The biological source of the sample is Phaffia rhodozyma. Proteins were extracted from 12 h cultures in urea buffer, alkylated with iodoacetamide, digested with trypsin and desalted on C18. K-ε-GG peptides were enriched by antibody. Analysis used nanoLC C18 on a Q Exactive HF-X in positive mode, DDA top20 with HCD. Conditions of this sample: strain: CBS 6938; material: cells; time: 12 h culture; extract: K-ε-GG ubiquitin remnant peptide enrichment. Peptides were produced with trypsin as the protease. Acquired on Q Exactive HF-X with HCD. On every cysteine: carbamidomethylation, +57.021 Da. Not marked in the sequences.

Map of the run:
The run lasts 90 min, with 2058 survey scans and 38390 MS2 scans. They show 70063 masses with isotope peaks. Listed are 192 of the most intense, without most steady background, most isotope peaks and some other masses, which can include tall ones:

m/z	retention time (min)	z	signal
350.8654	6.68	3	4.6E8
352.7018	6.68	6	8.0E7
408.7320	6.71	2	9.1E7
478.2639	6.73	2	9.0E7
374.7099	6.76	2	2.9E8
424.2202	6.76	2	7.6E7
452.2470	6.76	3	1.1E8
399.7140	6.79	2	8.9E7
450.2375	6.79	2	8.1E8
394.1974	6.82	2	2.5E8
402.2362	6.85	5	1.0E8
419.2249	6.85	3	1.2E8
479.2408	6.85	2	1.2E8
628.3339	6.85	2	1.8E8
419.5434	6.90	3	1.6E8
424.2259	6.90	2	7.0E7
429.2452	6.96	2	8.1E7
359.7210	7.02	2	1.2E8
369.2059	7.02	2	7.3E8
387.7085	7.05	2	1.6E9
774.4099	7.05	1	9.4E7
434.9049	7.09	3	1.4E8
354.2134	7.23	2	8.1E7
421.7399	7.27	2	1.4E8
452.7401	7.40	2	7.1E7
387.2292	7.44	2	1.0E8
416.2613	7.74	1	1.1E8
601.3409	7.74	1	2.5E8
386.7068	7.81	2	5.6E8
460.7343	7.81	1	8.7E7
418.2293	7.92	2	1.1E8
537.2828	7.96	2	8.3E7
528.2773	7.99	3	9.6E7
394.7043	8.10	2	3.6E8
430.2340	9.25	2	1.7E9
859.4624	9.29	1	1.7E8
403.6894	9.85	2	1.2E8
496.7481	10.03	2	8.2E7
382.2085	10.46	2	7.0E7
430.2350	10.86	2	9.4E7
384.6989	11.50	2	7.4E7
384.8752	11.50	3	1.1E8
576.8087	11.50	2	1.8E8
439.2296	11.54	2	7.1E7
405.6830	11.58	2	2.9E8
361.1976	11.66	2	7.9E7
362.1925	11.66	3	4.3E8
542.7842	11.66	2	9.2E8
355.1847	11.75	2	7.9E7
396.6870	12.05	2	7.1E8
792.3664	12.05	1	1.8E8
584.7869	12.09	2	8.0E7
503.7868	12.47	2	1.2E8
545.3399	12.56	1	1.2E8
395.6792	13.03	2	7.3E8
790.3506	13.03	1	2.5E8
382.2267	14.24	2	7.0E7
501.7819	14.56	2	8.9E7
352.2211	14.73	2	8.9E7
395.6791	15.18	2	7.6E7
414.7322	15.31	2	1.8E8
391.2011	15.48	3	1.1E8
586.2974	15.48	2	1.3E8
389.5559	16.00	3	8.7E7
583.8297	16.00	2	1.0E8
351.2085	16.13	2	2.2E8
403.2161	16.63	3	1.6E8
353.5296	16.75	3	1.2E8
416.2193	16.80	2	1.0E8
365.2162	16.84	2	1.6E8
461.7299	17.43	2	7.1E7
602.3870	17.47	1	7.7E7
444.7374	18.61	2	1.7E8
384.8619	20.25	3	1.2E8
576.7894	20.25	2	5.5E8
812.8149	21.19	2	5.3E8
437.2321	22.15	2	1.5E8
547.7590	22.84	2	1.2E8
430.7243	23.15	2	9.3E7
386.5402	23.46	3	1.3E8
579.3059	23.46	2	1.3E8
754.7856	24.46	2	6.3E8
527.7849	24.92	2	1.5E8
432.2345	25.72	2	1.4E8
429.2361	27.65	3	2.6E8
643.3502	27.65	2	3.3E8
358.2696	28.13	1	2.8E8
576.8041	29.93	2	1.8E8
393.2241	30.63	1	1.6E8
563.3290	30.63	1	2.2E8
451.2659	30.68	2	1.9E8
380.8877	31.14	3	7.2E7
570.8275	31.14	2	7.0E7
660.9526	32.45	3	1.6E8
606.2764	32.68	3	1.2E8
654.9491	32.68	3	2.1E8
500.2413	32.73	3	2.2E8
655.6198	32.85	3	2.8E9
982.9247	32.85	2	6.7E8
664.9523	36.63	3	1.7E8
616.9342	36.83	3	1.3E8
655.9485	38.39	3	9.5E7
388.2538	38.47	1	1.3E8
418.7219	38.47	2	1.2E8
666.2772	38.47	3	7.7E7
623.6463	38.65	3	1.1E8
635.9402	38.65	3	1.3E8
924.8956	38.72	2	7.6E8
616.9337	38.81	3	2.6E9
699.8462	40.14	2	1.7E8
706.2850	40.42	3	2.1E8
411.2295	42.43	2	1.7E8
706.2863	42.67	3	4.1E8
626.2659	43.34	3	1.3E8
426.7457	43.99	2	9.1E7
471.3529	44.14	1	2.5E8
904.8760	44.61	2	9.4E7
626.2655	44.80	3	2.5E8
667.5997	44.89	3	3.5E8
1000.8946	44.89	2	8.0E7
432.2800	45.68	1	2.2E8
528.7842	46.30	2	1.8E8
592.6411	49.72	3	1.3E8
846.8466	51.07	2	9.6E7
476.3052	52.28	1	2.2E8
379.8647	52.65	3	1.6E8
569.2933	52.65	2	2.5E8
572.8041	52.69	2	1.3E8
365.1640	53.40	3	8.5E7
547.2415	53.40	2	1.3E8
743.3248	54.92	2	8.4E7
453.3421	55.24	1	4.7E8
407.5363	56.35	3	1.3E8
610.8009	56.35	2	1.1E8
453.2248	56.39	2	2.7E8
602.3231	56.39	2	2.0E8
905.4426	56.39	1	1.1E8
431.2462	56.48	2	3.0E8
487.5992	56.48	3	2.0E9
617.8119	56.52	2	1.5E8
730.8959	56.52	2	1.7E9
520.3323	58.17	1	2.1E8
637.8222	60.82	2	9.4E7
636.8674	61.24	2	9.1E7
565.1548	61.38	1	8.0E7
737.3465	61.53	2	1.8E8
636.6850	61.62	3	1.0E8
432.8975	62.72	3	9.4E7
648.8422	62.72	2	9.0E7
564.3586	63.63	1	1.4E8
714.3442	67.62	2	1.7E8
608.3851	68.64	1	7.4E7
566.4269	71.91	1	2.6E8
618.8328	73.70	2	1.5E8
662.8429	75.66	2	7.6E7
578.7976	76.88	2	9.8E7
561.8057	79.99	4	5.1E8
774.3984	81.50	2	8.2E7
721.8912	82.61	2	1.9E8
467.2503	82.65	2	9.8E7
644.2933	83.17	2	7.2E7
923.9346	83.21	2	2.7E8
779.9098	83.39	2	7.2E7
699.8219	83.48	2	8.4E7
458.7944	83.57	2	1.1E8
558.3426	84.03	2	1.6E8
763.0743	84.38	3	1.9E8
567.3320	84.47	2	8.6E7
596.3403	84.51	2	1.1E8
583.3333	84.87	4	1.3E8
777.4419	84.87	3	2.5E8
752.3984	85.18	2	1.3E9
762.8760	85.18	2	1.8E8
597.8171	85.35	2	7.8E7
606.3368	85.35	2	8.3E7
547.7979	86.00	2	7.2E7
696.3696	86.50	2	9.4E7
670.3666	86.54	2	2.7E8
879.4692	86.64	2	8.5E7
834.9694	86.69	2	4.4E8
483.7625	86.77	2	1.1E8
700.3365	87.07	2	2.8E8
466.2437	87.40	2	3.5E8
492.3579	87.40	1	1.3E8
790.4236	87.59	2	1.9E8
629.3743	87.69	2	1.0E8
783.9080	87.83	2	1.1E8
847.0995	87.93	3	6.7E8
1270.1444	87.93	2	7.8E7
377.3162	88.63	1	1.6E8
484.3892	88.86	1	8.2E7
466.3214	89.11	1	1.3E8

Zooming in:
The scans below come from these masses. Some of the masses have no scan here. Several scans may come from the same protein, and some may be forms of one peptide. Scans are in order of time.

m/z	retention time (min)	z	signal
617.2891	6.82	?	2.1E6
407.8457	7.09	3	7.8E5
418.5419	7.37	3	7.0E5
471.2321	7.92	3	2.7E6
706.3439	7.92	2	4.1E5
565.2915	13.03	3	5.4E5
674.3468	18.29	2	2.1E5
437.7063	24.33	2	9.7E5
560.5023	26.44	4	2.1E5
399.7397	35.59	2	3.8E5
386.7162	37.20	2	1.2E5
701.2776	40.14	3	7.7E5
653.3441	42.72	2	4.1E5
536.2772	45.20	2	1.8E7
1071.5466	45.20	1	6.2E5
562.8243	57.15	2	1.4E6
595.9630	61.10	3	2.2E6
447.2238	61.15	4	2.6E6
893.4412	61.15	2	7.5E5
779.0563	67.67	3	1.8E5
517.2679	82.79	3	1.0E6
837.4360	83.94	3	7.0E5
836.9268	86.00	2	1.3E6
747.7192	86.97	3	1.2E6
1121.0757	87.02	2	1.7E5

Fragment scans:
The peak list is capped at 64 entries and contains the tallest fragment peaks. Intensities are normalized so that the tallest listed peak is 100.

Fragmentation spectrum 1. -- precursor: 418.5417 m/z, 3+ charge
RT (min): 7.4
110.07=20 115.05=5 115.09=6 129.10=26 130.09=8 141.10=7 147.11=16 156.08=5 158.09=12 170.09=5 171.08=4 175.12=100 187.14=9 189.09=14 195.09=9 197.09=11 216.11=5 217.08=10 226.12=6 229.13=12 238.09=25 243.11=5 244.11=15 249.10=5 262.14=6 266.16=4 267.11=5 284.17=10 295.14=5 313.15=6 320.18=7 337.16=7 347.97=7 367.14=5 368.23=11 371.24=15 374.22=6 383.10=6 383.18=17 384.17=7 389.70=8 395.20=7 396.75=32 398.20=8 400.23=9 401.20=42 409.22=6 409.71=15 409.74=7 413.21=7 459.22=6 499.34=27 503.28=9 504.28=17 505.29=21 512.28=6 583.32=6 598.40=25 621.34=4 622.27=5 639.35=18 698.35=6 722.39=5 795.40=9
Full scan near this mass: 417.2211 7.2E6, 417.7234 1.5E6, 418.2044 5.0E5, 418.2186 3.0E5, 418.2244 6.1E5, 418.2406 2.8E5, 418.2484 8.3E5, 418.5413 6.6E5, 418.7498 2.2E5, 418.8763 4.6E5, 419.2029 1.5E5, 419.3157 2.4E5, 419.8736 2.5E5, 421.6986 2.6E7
Interpretation: SEK[GG]PDAVEHK
Confidence in the match: very strong
Other possibilities: none in contention
From: Predicted transporter (Major facilitator superfamily) (A0A0F7SRL0, Phaffia rhodozyma)
Matched peaks: 110.07: Imm-H, 129.10: y_1-H2O, 130.09: y_1-NH3, 147.11: y_1, 189.09: a_2, 217.08: b_2, 266.16: y_2-H2O, 284.17: y_2, 395.20: y_3-H2O, 398.20: y_7²⁺, 413.21: y_3, 459.22: b_3, 512.28: y_4, 583.32: y_5, 698.35: y_6, 795.40: y_7

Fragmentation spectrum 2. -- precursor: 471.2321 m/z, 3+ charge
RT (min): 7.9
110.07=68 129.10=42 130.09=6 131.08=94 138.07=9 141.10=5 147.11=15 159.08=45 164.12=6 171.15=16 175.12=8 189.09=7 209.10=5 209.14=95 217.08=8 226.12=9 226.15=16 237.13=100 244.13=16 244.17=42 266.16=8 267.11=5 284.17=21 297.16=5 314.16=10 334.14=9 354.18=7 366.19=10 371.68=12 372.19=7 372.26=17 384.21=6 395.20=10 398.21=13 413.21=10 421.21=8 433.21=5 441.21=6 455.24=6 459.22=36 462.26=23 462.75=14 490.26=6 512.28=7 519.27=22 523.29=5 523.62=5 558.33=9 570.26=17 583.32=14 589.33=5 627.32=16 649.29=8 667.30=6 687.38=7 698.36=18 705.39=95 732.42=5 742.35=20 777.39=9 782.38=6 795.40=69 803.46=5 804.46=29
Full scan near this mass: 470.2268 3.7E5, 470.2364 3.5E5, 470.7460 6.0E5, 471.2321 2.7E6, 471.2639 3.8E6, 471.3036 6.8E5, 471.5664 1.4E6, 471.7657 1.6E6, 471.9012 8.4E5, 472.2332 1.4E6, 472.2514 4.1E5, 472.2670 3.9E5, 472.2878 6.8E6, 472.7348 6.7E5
Relative to scan 1, this peptide measures about 158.07 Da heavier. The peaks in common include that scan's y_1, y_2, y_3, y_4, y_5, y_7 and y_7²⁺.
Interpretation: SASEK[GG]PDAVEHK
Confidence in the match: very strong
Other possibilities: none in contention
From: Predicted transporter (Major facilitator superfamily) (A0A0F7SRL0, Phaffia rhodozyma)
Matched peaks: 110.07: Imm-H, 129.10: y_1-H2O, 130.09: y_1-NH3, 131.08: a_2, 147.11: y_1, 159.08: b_2, 266.16: y_2-H2O, 284.17: y_2, 395.20: y_3-H2O, 398.21: y_7²⁺, 413.21: y_3, 441.21: internal-SEK[GG]-H2O, 459.22: internal-SEK[GG], 512.28: y_4, 519.27: y_8²⁺, 583.32: y_5, 627.32: y_10²⁺, 777.39: y_7-H2O, 795.40: y_7

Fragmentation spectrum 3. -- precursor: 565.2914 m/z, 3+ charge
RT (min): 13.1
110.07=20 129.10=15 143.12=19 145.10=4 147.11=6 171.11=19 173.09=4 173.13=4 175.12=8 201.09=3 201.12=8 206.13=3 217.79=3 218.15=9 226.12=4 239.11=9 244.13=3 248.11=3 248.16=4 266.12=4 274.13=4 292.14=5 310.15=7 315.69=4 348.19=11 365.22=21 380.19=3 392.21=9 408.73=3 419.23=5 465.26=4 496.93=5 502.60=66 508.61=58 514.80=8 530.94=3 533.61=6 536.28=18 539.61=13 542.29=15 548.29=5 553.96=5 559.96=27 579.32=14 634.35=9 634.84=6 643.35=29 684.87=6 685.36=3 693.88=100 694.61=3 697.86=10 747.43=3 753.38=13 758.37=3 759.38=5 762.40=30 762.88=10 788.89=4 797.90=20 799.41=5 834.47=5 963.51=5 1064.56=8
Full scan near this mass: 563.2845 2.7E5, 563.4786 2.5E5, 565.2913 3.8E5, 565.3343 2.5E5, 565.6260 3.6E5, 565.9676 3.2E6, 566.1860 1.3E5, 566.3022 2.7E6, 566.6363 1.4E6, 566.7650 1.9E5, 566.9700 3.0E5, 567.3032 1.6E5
Interpretation: VAESDKTESLK[GG]GSTK
Confidence in the match: very strong
Other possibilities: none in contention
From: High affinity methionine permease (A0A0F7SLK2, Phaffia rhodozyma)
Matched peaks: 129.10: y_1-H2O, 143.12: a_2, 147.11: y_1, 171.11: b_2, 248.16: y_2, 365.22: y_6-H2O²⁺, 392.21: y_4, 634.35: y_5, 697.86: y_12²⁺, 747.43: y_6, 753.38: y_13-H2O²⁺, 788.89: y_14-H2O²⁺, 797.90: y_14²⁺, 834.47: y_7, 963.51: y_8, 1064.56: y_9

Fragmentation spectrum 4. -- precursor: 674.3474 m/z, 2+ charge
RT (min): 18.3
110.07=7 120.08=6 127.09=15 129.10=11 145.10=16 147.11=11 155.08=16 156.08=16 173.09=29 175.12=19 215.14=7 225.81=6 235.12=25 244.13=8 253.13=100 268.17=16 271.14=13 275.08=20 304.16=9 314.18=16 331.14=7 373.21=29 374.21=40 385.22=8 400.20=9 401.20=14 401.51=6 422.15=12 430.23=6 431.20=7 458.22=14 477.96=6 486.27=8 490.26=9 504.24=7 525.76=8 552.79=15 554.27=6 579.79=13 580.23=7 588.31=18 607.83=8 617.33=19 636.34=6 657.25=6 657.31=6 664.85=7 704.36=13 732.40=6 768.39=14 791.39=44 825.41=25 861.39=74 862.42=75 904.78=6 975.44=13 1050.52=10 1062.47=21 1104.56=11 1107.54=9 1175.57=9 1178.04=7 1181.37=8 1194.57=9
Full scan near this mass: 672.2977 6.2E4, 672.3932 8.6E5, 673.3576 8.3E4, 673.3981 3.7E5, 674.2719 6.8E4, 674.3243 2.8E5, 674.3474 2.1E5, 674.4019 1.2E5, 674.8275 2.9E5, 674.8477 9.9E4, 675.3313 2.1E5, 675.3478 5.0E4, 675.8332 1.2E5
Interpretation: TAAK[GG]ASSLAEER
Confidence in the match: very strong
Other possibilities: none in contention
From: Predicted transporter (Major facilitator superfamily) (A0A0F7SRL0, Phaffia rhodozyma)
Matched peaks: 145.10: a_2, 155.08: b_2-H2O, 173.09: b_2, 175.12: y_1, 244.13: b_3, 304.16: y_2, 385.22: internal-AAK[GG], 401.20: internal-SLAE, 486.27: b_4, 504.24: y_4, 552.79: y_9²⁺, 579.79: y_10-NH3²⁺, 588.31: y_10²⁺, 617.33: y_5, 704.36: y_6, 791.39: y_7, 862.42: y_8, 1104.56: y_9

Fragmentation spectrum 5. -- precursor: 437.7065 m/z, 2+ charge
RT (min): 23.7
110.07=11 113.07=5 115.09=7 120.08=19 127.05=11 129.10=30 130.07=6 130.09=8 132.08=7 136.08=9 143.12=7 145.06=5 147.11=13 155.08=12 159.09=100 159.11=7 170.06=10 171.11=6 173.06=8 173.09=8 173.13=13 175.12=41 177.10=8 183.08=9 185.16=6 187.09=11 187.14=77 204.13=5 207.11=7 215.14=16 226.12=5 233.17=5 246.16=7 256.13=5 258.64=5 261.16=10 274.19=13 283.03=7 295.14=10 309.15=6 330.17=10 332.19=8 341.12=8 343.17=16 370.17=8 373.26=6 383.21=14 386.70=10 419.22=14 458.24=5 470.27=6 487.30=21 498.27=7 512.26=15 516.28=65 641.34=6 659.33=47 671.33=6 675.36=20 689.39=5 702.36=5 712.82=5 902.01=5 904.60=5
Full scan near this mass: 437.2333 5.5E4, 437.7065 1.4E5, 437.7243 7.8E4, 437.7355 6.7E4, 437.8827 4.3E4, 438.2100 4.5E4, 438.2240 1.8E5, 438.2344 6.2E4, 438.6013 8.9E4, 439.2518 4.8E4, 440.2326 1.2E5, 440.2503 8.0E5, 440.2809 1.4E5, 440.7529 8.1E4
Interpretation: GDWPSANK
Confidence in the match: very strong
Other possibilities: none in contention
From: alcohol dehydrogenase (ADH, A0A1C9UKX6, Phaffia rhodozyma)
Matched peaks: 129.10: y_1-H2O, 130.09: y_1-NH3, 145.06: a_2, 147.11: y_1, 159.09: Imm-W, 173.06: b_2, 256.13: internal-PSA, 258.64: y_5²⁺, 261.16: y_2, 332.19: y_3, 341.12: b_3-H2O, 343.17: y_6-NH3²⁺, 370.17: internal-PSAN, 419.22: y_4, 498.27: y_5-H2O, 516.28: y_5, 702.36: y_6

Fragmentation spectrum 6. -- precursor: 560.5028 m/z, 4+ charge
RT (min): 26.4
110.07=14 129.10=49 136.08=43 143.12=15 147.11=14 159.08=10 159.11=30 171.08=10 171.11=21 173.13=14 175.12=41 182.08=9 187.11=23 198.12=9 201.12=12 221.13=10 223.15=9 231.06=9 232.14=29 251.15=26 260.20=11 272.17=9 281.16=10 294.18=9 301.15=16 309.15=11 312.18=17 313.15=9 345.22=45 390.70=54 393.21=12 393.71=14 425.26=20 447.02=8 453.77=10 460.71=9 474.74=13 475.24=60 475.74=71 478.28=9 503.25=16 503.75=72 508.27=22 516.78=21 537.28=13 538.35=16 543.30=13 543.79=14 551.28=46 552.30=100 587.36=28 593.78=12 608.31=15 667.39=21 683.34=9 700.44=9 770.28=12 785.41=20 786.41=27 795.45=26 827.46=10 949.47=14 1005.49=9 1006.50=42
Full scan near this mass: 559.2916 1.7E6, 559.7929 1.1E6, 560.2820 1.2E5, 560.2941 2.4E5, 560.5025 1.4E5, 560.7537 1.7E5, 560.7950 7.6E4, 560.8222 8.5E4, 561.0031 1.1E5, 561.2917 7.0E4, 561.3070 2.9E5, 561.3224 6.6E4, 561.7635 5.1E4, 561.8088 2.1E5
Interpretation: SVHHEGTTDDDDDDLK[GG]LGR
Confidence in the match: strong
Other possibilities: none in contention
From: Amino acid transporter protein (A0A0F7SXD8, Phaffia rhodozyma)
Matched peaks: 110.07: Imm-H, 159.11: a_2, 175.12: y_1, 187.11: b_2, 232.14: y_2, 294.18: y_4²⁺, 345.22: y_3, 587.36: y_4, 700.44: y_5, 770.28: b_14²⁺

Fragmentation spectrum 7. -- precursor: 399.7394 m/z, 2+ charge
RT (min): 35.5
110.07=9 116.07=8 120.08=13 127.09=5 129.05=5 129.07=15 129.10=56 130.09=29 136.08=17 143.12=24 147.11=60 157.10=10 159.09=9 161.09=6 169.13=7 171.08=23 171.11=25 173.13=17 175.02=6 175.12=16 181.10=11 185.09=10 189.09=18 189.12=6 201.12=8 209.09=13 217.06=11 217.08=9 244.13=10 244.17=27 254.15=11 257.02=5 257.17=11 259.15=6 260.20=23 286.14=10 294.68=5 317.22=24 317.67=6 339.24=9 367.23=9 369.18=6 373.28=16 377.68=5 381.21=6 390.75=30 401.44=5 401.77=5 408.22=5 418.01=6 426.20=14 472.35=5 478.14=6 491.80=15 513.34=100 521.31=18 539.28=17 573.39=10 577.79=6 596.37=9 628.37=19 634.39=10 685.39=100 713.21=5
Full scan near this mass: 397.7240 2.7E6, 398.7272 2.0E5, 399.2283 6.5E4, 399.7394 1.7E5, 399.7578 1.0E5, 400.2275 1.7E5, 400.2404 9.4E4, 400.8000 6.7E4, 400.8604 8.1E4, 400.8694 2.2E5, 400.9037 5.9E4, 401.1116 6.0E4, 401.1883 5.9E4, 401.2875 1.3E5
Interpretation: IGDPVGIK
Confidence in the match: strong
Other possibilities: none in contention
From: alcohol dehydrogenase (ADH, A0A1C9UKX6, Phaffia rhodozyma)
Matched peaks: 129.10: y_1-H2O, 130.09: y_1-NH3, 143.12: a_2, 147.11: y_1, 157.10: internal-VG, 171.11: b_2, 254.15: internal-PVG, 257.17: y_5²⁺, 260.20: y_2, 286.14: b_3, 317.22: y_3, 367.23: internal-PVGI, 369.18: internal-GDPV, 513.34: y_5, 539.28: b_6, 628.37: y_6, 685.39: y_7

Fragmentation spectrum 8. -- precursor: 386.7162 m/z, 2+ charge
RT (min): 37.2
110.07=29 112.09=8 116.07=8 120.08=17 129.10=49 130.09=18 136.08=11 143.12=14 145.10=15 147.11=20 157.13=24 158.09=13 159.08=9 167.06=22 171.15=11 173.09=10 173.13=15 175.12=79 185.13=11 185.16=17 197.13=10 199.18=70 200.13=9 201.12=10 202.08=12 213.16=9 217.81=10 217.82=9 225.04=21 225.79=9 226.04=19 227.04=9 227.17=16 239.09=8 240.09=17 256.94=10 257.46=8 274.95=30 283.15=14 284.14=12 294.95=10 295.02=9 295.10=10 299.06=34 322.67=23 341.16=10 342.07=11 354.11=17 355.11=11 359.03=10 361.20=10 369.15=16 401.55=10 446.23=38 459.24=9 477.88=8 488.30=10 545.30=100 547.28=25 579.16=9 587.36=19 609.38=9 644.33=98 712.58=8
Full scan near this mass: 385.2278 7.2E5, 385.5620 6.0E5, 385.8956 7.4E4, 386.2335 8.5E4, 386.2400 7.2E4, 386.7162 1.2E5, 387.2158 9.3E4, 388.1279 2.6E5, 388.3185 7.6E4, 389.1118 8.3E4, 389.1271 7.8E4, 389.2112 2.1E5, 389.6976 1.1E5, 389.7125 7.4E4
Interpretation: no reliable match

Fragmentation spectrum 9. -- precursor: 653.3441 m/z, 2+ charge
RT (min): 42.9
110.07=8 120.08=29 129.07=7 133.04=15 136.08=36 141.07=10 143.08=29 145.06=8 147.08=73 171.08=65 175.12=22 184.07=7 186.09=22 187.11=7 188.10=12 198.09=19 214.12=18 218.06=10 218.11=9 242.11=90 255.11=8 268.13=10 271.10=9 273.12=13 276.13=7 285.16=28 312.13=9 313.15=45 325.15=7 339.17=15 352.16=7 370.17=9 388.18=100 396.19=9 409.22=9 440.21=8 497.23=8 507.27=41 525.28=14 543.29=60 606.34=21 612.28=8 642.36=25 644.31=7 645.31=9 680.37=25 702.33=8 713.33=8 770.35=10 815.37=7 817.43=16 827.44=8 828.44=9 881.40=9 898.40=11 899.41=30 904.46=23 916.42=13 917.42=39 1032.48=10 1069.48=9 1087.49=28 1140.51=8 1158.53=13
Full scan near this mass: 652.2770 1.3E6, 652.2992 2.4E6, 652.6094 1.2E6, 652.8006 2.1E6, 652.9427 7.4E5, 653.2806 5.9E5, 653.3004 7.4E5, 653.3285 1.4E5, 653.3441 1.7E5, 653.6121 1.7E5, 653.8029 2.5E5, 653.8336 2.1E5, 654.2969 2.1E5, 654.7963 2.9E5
Interpretation: unknown

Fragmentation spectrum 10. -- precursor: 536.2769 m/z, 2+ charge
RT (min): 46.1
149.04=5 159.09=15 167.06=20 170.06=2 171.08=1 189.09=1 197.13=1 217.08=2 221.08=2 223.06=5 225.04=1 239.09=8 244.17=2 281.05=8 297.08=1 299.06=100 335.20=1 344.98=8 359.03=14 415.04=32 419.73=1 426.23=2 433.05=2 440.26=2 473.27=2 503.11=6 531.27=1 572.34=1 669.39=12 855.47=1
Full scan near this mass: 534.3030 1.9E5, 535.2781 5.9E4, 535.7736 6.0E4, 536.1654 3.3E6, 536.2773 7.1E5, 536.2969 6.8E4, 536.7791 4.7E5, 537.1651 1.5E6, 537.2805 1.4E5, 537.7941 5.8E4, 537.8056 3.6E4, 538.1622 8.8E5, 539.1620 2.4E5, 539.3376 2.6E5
Interpretation: TDWPVTQPK
Confidence in the match: very strong
Other possibilities: none in contention
From: alcohol dehydrogenase (ADH, A0A1C9UKX6, Phaffia rhodozyma)
Matched peaks: 159.09: Imm-W, 189.09: a_2, 217.08: b_2, 244.17: y_2, 335.20: y_6²⁺, 419.73: y_7-NH3²⁺, 473.27: y_4, 572.34: y_5, 669.39: y_6, 855.47: y_7

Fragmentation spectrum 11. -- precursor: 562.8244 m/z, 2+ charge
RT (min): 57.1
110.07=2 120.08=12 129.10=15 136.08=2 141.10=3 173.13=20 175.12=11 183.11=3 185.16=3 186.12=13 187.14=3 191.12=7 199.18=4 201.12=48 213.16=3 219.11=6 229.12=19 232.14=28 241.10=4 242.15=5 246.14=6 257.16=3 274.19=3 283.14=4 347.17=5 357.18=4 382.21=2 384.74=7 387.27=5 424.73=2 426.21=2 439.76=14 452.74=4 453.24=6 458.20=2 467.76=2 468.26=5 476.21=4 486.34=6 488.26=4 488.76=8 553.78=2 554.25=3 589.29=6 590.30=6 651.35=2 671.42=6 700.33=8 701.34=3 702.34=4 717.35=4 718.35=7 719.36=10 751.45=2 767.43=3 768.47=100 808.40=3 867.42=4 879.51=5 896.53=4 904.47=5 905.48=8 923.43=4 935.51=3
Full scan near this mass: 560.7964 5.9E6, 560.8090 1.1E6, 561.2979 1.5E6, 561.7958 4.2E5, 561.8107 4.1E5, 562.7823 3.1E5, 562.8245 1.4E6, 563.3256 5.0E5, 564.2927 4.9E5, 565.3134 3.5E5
Interpretation: DLQPGQVLVR
Confidence in the match: very strong
Other possibilities: none in contention
From: alcohol dehydrogenase (ADH, A0A1C9UKX6, Phaffia rhodozyma)
Matched peaks: 175.12: y_1, 185.16: internal-VL-CO, 201.12: a_2, 213.16: internal-VL, 229.12: b_2, 242.15: internal-LQ, 257.16: y_2-NH3, 274.19: y_2, 283.14: internal-QPG, 357.18: b_3, 382.21: internal-PGQV, 384.74: y_7²⁺, 387.27: y_3, 486.34: y_4, 671.42: y_6, 751.45: y_7-NH3, 768.47: y_7, 879.51: y_8-NH3, 896.53: y_8

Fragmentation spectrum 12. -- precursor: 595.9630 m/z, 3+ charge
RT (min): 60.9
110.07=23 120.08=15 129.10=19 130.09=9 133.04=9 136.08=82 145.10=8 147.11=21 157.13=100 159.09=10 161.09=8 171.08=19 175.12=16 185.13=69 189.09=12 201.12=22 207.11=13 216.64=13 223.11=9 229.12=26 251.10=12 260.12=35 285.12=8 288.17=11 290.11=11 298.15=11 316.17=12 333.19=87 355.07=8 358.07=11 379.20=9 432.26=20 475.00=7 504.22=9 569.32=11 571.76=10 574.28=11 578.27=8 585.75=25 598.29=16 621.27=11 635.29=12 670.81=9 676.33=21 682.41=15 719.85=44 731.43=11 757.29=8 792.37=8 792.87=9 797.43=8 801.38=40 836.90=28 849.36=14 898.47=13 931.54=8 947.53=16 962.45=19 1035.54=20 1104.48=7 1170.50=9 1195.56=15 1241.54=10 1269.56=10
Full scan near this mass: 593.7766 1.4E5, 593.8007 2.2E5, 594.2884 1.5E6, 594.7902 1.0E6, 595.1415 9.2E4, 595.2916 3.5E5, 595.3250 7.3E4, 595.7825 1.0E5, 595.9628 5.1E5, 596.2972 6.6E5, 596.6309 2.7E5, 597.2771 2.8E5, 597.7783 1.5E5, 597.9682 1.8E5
Interpretation: IAYSGVCHTDLHVWK
Confidence in the match: very strong
Other possibilities: none in contention
From: alcohol dehydrogenase (ADH, A0A1C9UKX6, Phaffia rhodozyma)
Matched peaks: 110.07: Imm-H, 129.10: y_1-H2O, 130.09: y_1-NH3, 133.04: Imm-C(cam), 136.08: Imm-Y, 147.11: y_1, 157.13: a_2, 159.09: Imm-W, 185.13: b_2, 201.12: internal-DL-CO, 223.11: internal-YS-CO, 229.12: internal-DL, 251.10: internal-YS, 316.17: y_2-NH3, 333.19: y_2, 432.26: y_3, 569.32: y_4, 598.29: y_9²⁺, 676.33: y_11²⁺, 682.41: y_5, 719.85: y_12²⁺, 792.37: y_13-H2O²⁺, 792.87: y_13-NH3²⁺, 797.43: y_6, 801.38: y_13²⁺, 836.90: y_14²⁺, 898.47: y_7, 1035.54: y_8, 1104.48: b_10, 1195.56: y_9

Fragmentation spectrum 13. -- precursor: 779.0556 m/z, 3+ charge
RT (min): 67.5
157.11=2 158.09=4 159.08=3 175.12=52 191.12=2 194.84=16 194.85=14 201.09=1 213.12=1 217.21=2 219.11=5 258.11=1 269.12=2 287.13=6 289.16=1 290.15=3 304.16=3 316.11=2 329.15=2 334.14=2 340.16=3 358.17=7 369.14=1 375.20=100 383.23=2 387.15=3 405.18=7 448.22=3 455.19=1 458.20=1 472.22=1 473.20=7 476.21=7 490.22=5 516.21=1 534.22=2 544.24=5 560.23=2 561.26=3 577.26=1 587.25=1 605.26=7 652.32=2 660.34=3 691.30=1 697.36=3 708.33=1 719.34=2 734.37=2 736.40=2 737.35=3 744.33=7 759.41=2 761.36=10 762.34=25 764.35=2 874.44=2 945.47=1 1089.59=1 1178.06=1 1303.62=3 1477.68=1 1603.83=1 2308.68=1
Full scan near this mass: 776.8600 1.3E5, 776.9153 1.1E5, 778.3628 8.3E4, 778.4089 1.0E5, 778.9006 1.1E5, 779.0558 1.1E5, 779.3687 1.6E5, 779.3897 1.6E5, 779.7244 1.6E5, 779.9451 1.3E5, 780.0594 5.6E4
Interpretation: SAVPTLAFASSPSSSADVEK[GG]GGR
Confidence in the match: strong
Other possibilities: none in contention
From: Putative fluoride ion transporter CrcB (A0A0F7STM8, Phaffia rhodozyma)
Matched peaks: 157.11: y_1-H2O, 158.09: y_1-NH3, 159.08: b_2, 175.12: y_1, 289.16: y_3, 290.15: internal-AFA, 383.23: internal-PTLA, 652.32: y_12²⁺, 660.34: y_5, 759.41: y_6, 874.44: y_7, 945.47: y_8, 1303.62: y_12, 1477.68: y_14

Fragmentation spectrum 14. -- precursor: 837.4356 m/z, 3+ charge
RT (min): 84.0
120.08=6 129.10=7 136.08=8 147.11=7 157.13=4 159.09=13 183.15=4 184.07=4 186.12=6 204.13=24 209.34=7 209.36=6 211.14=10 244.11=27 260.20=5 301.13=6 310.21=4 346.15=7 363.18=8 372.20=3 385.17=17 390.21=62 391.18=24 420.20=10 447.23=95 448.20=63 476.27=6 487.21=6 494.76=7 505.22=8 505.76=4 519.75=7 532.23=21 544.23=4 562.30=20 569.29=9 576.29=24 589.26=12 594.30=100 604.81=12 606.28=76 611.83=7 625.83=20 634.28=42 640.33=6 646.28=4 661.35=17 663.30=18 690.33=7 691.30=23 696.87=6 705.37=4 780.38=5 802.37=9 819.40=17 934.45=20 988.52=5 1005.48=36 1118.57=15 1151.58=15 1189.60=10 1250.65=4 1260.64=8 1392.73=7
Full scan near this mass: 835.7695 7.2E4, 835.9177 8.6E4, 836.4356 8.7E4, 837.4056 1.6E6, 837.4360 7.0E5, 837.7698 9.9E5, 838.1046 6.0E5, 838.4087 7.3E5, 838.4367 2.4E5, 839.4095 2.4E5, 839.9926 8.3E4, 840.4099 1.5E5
Interpretation: LPLVGGHEGAGYVAAIADNTQTDLK
Confidence in the match: very strong
Other possibilities: none in contention
From: alcohol dehydrogenase (ADH, A0A1C9UKX6, Phaffia rhodozyma)
Matched peaks: 129.10: y_1-H2O, 136.08: Imm-Y, 147.11: y_1, 183.15: a_2, 211.14: b_2, 260.20: y_2, 310.21: internal-PLV, 476.27: y_4, 494.76: b_11²⁺, 576.29: b_12²⁺, 625.83: b_13²⁺, 661.35: b_14²⁺, 696.87: b_15²⁺, 705.37: y_6, 934.45: y_8, 988.52: b_11, 1005.48: y_9, 1118.57: y_10, 1151.58: b_12, 1189.60: y_11, 1250.65: b_13, 1260.64: y_12, 1392.73: b_15

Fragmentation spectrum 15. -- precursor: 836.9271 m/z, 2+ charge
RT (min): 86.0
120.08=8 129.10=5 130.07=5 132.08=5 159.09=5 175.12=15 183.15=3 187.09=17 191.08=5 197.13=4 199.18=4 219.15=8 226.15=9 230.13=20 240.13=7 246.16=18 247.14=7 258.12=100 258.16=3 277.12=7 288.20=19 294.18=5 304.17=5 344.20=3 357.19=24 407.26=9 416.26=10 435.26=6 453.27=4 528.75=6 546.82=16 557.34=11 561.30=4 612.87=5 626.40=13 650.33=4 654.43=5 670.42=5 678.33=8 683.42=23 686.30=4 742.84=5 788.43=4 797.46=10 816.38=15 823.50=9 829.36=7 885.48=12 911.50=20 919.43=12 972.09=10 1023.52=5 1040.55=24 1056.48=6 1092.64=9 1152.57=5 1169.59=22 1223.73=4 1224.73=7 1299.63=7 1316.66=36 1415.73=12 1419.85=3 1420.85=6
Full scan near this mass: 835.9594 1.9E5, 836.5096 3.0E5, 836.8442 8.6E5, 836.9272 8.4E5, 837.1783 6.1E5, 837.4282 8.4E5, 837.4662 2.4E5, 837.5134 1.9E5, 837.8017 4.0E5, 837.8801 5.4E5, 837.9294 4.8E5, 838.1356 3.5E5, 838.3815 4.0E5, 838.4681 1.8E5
Interpretation: AWVFEENNGPLQLR
Confidence in the match: very strong
Other possibilities: none in contention
From: alcohol dehydrogenase (ADH, A0A1C9UKX6, Phaffia rhodozyma)
Matched peaks: 120.08: Imm-F, 159.09: Imm-W, 175.12: y_1, 219.15: internal-VF-CO, 230.13: a_2, 247.14: internal-VF, 258.12: b_2, 277.12: internal-FE, 288.20: y_2, 357.19: b_3, 416.26: y_3, 626.40: y_5, 683.42: y_6, 797.46: y_7, 911.50: y_8, 1023.52: y_9-NH3, 1040.55: y_9, 1152.57: y_10-NH3, 1169.59: y_10, 1299.63: y_11-NH3, 1316.66: y_11, 1415.73: y_12
Looks chimeric with: EPIIIPSIPKPVPGWTKPIVIGR, 3+, precursor 836.51. Ions: 453.27: b_4, 654.43: y_6, 1223.73: y_11, 1419.85: y_13

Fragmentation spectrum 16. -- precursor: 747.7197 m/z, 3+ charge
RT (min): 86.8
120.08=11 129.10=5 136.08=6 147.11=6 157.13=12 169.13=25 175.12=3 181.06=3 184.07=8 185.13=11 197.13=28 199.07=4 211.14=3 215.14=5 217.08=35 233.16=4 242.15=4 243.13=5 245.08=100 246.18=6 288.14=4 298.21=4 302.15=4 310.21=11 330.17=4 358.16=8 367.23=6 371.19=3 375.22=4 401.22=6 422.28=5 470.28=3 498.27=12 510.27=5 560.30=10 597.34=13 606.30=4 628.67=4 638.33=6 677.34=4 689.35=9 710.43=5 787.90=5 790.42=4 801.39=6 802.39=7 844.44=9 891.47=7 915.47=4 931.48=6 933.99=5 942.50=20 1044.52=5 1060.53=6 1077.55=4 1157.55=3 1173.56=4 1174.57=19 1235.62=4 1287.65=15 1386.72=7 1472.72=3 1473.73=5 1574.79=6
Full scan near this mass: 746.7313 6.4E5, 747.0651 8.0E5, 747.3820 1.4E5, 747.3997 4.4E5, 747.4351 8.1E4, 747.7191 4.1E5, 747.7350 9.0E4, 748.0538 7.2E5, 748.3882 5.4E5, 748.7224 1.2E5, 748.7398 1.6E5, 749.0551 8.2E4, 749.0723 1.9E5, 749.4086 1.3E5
Interpretation: DEIPVLGMVLNEK[GG]EGQEVK
Confidence in the match: very strong
Other possibilities: none in contention
From: Predicted transporter (Major facilitator superfamily) (A0A0F7SRL0, Phaffia rhodozyma)
Matched peaks: 129.10: y_1-H2O, 147.11: y_1, 169.13: internal-PV-CO, 197.13: internal-PV, 211.14: internal-IP, 215.14: internal-EI-CO, 217.08: a_2, 243.13: internal-EI, 245.08: b_2, 246.18: y_2, 288.14: internal-GMV, 302.15: internal-LGM, 310.21: internal-IPV, 330.17: a_3, 358.16: b_3, 367.23: internal-PVLG, 375.22: y_3, 401.22: internal-VLGM, 498.27: internal-PVLGM, 560.30: y_5, 597.34: internal-PVLGMV, 628.67: y_16³⁺, 689.35: y_6, 787.90: y_13²⁺, 844.44: y_14²⁺, 931.48: y_7, 933.99: y_16-NH3²⁺, 942.50: y_16²⁺, 1060.53: y_8, 1157.55: y_9-NH3, 1174.57: y_9, 1287.65: y_10, 1386.72: y_11, 1574.79: y_13

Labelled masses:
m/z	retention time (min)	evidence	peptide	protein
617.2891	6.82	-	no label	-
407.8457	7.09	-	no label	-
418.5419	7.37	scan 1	SEK[GG]PDAVEHK	Predicted transporter (Major facilitator superfamily) (A0A0F7SRL0)
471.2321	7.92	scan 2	SASEK[GG]PDAVEHK	Predicted transporter (Major facilitator superfamily) (A0A0F7SRL0)
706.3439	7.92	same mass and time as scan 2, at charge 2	SASEK[GG]PDAVEHK	Predicted transporter (Major facilitator superfamily) (A0A0F7SRL0)
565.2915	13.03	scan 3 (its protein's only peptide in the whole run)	VAESDKTESLK[GG]GSTK	High affinity methionine permease (A0A0F7SLK2) (rests on one peptide)
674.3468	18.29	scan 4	TAAK[GG]ASSLAEER	Predicted transporter (Major facilitator superfamily) (A0A0F7SRL0)
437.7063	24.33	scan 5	GDWPSANK	ADH
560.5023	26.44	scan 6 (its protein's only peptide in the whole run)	SVHHEGTTDDDDDDLK[GG]LGR	Amino acid transporter protein (A0A0F7SXD8) (rests on one peptide)
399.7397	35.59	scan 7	IGDPVGIK	ADH
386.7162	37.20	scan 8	no label	-
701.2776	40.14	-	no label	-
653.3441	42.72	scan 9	no label	-
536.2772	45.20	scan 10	TDWPVTQPK	ADH
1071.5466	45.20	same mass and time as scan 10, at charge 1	TDWPVTQPK	ADH
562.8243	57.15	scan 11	DLQPGQVLVR	ADH
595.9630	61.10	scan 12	IAYSGVCHTDLHVWK	ADH
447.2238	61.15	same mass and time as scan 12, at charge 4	IAYSGVCHTDLHVWK	ADH
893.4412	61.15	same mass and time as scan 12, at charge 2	IAYSGVCHTDLHVWK	ADH
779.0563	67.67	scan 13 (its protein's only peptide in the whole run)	SAVPTLAFASSPSSSADVEK[GG]GGR	Putative fluoride ion transporter CrcB (A0A0F7STM8) (rests on one peptide)
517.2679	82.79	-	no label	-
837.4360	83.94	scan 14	LPLVGGHEGAGYVAAIADNTQTDLK	ADH
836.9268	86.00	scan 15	AWVFEENNGPLQLR	ADH
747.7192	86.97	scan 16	DEIPVLGMVLNEK[GG]EGQEVK	Predicted transporter (Major facilitator superfamily) (A0A0F7SRL0)
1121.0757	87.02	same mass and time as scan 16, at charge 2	DEIPVLGMVLNEK[GG]EGQEVK	Predicted transporter (Major facilitator superfamily) (A0A0F7SRL0)

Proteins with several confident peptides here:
- Scans 1, 2, 4 and 16: 4 peptides of Predicted transporter (Major facilitator superfamily) (A0A0F7SRL0, Phaffia rhodozyma). These scans cover residues 2-13, 522-533 and 559-577 of its 584 residues.
- Scans 5, 7, 10, 11, 12, 14 and 15: 7 peptides of alcohol dehydrogenase (ADH, A0A1C9UKX6, Phaffia rhodozyma). These scans cover residues 73-161 of its 415 residues.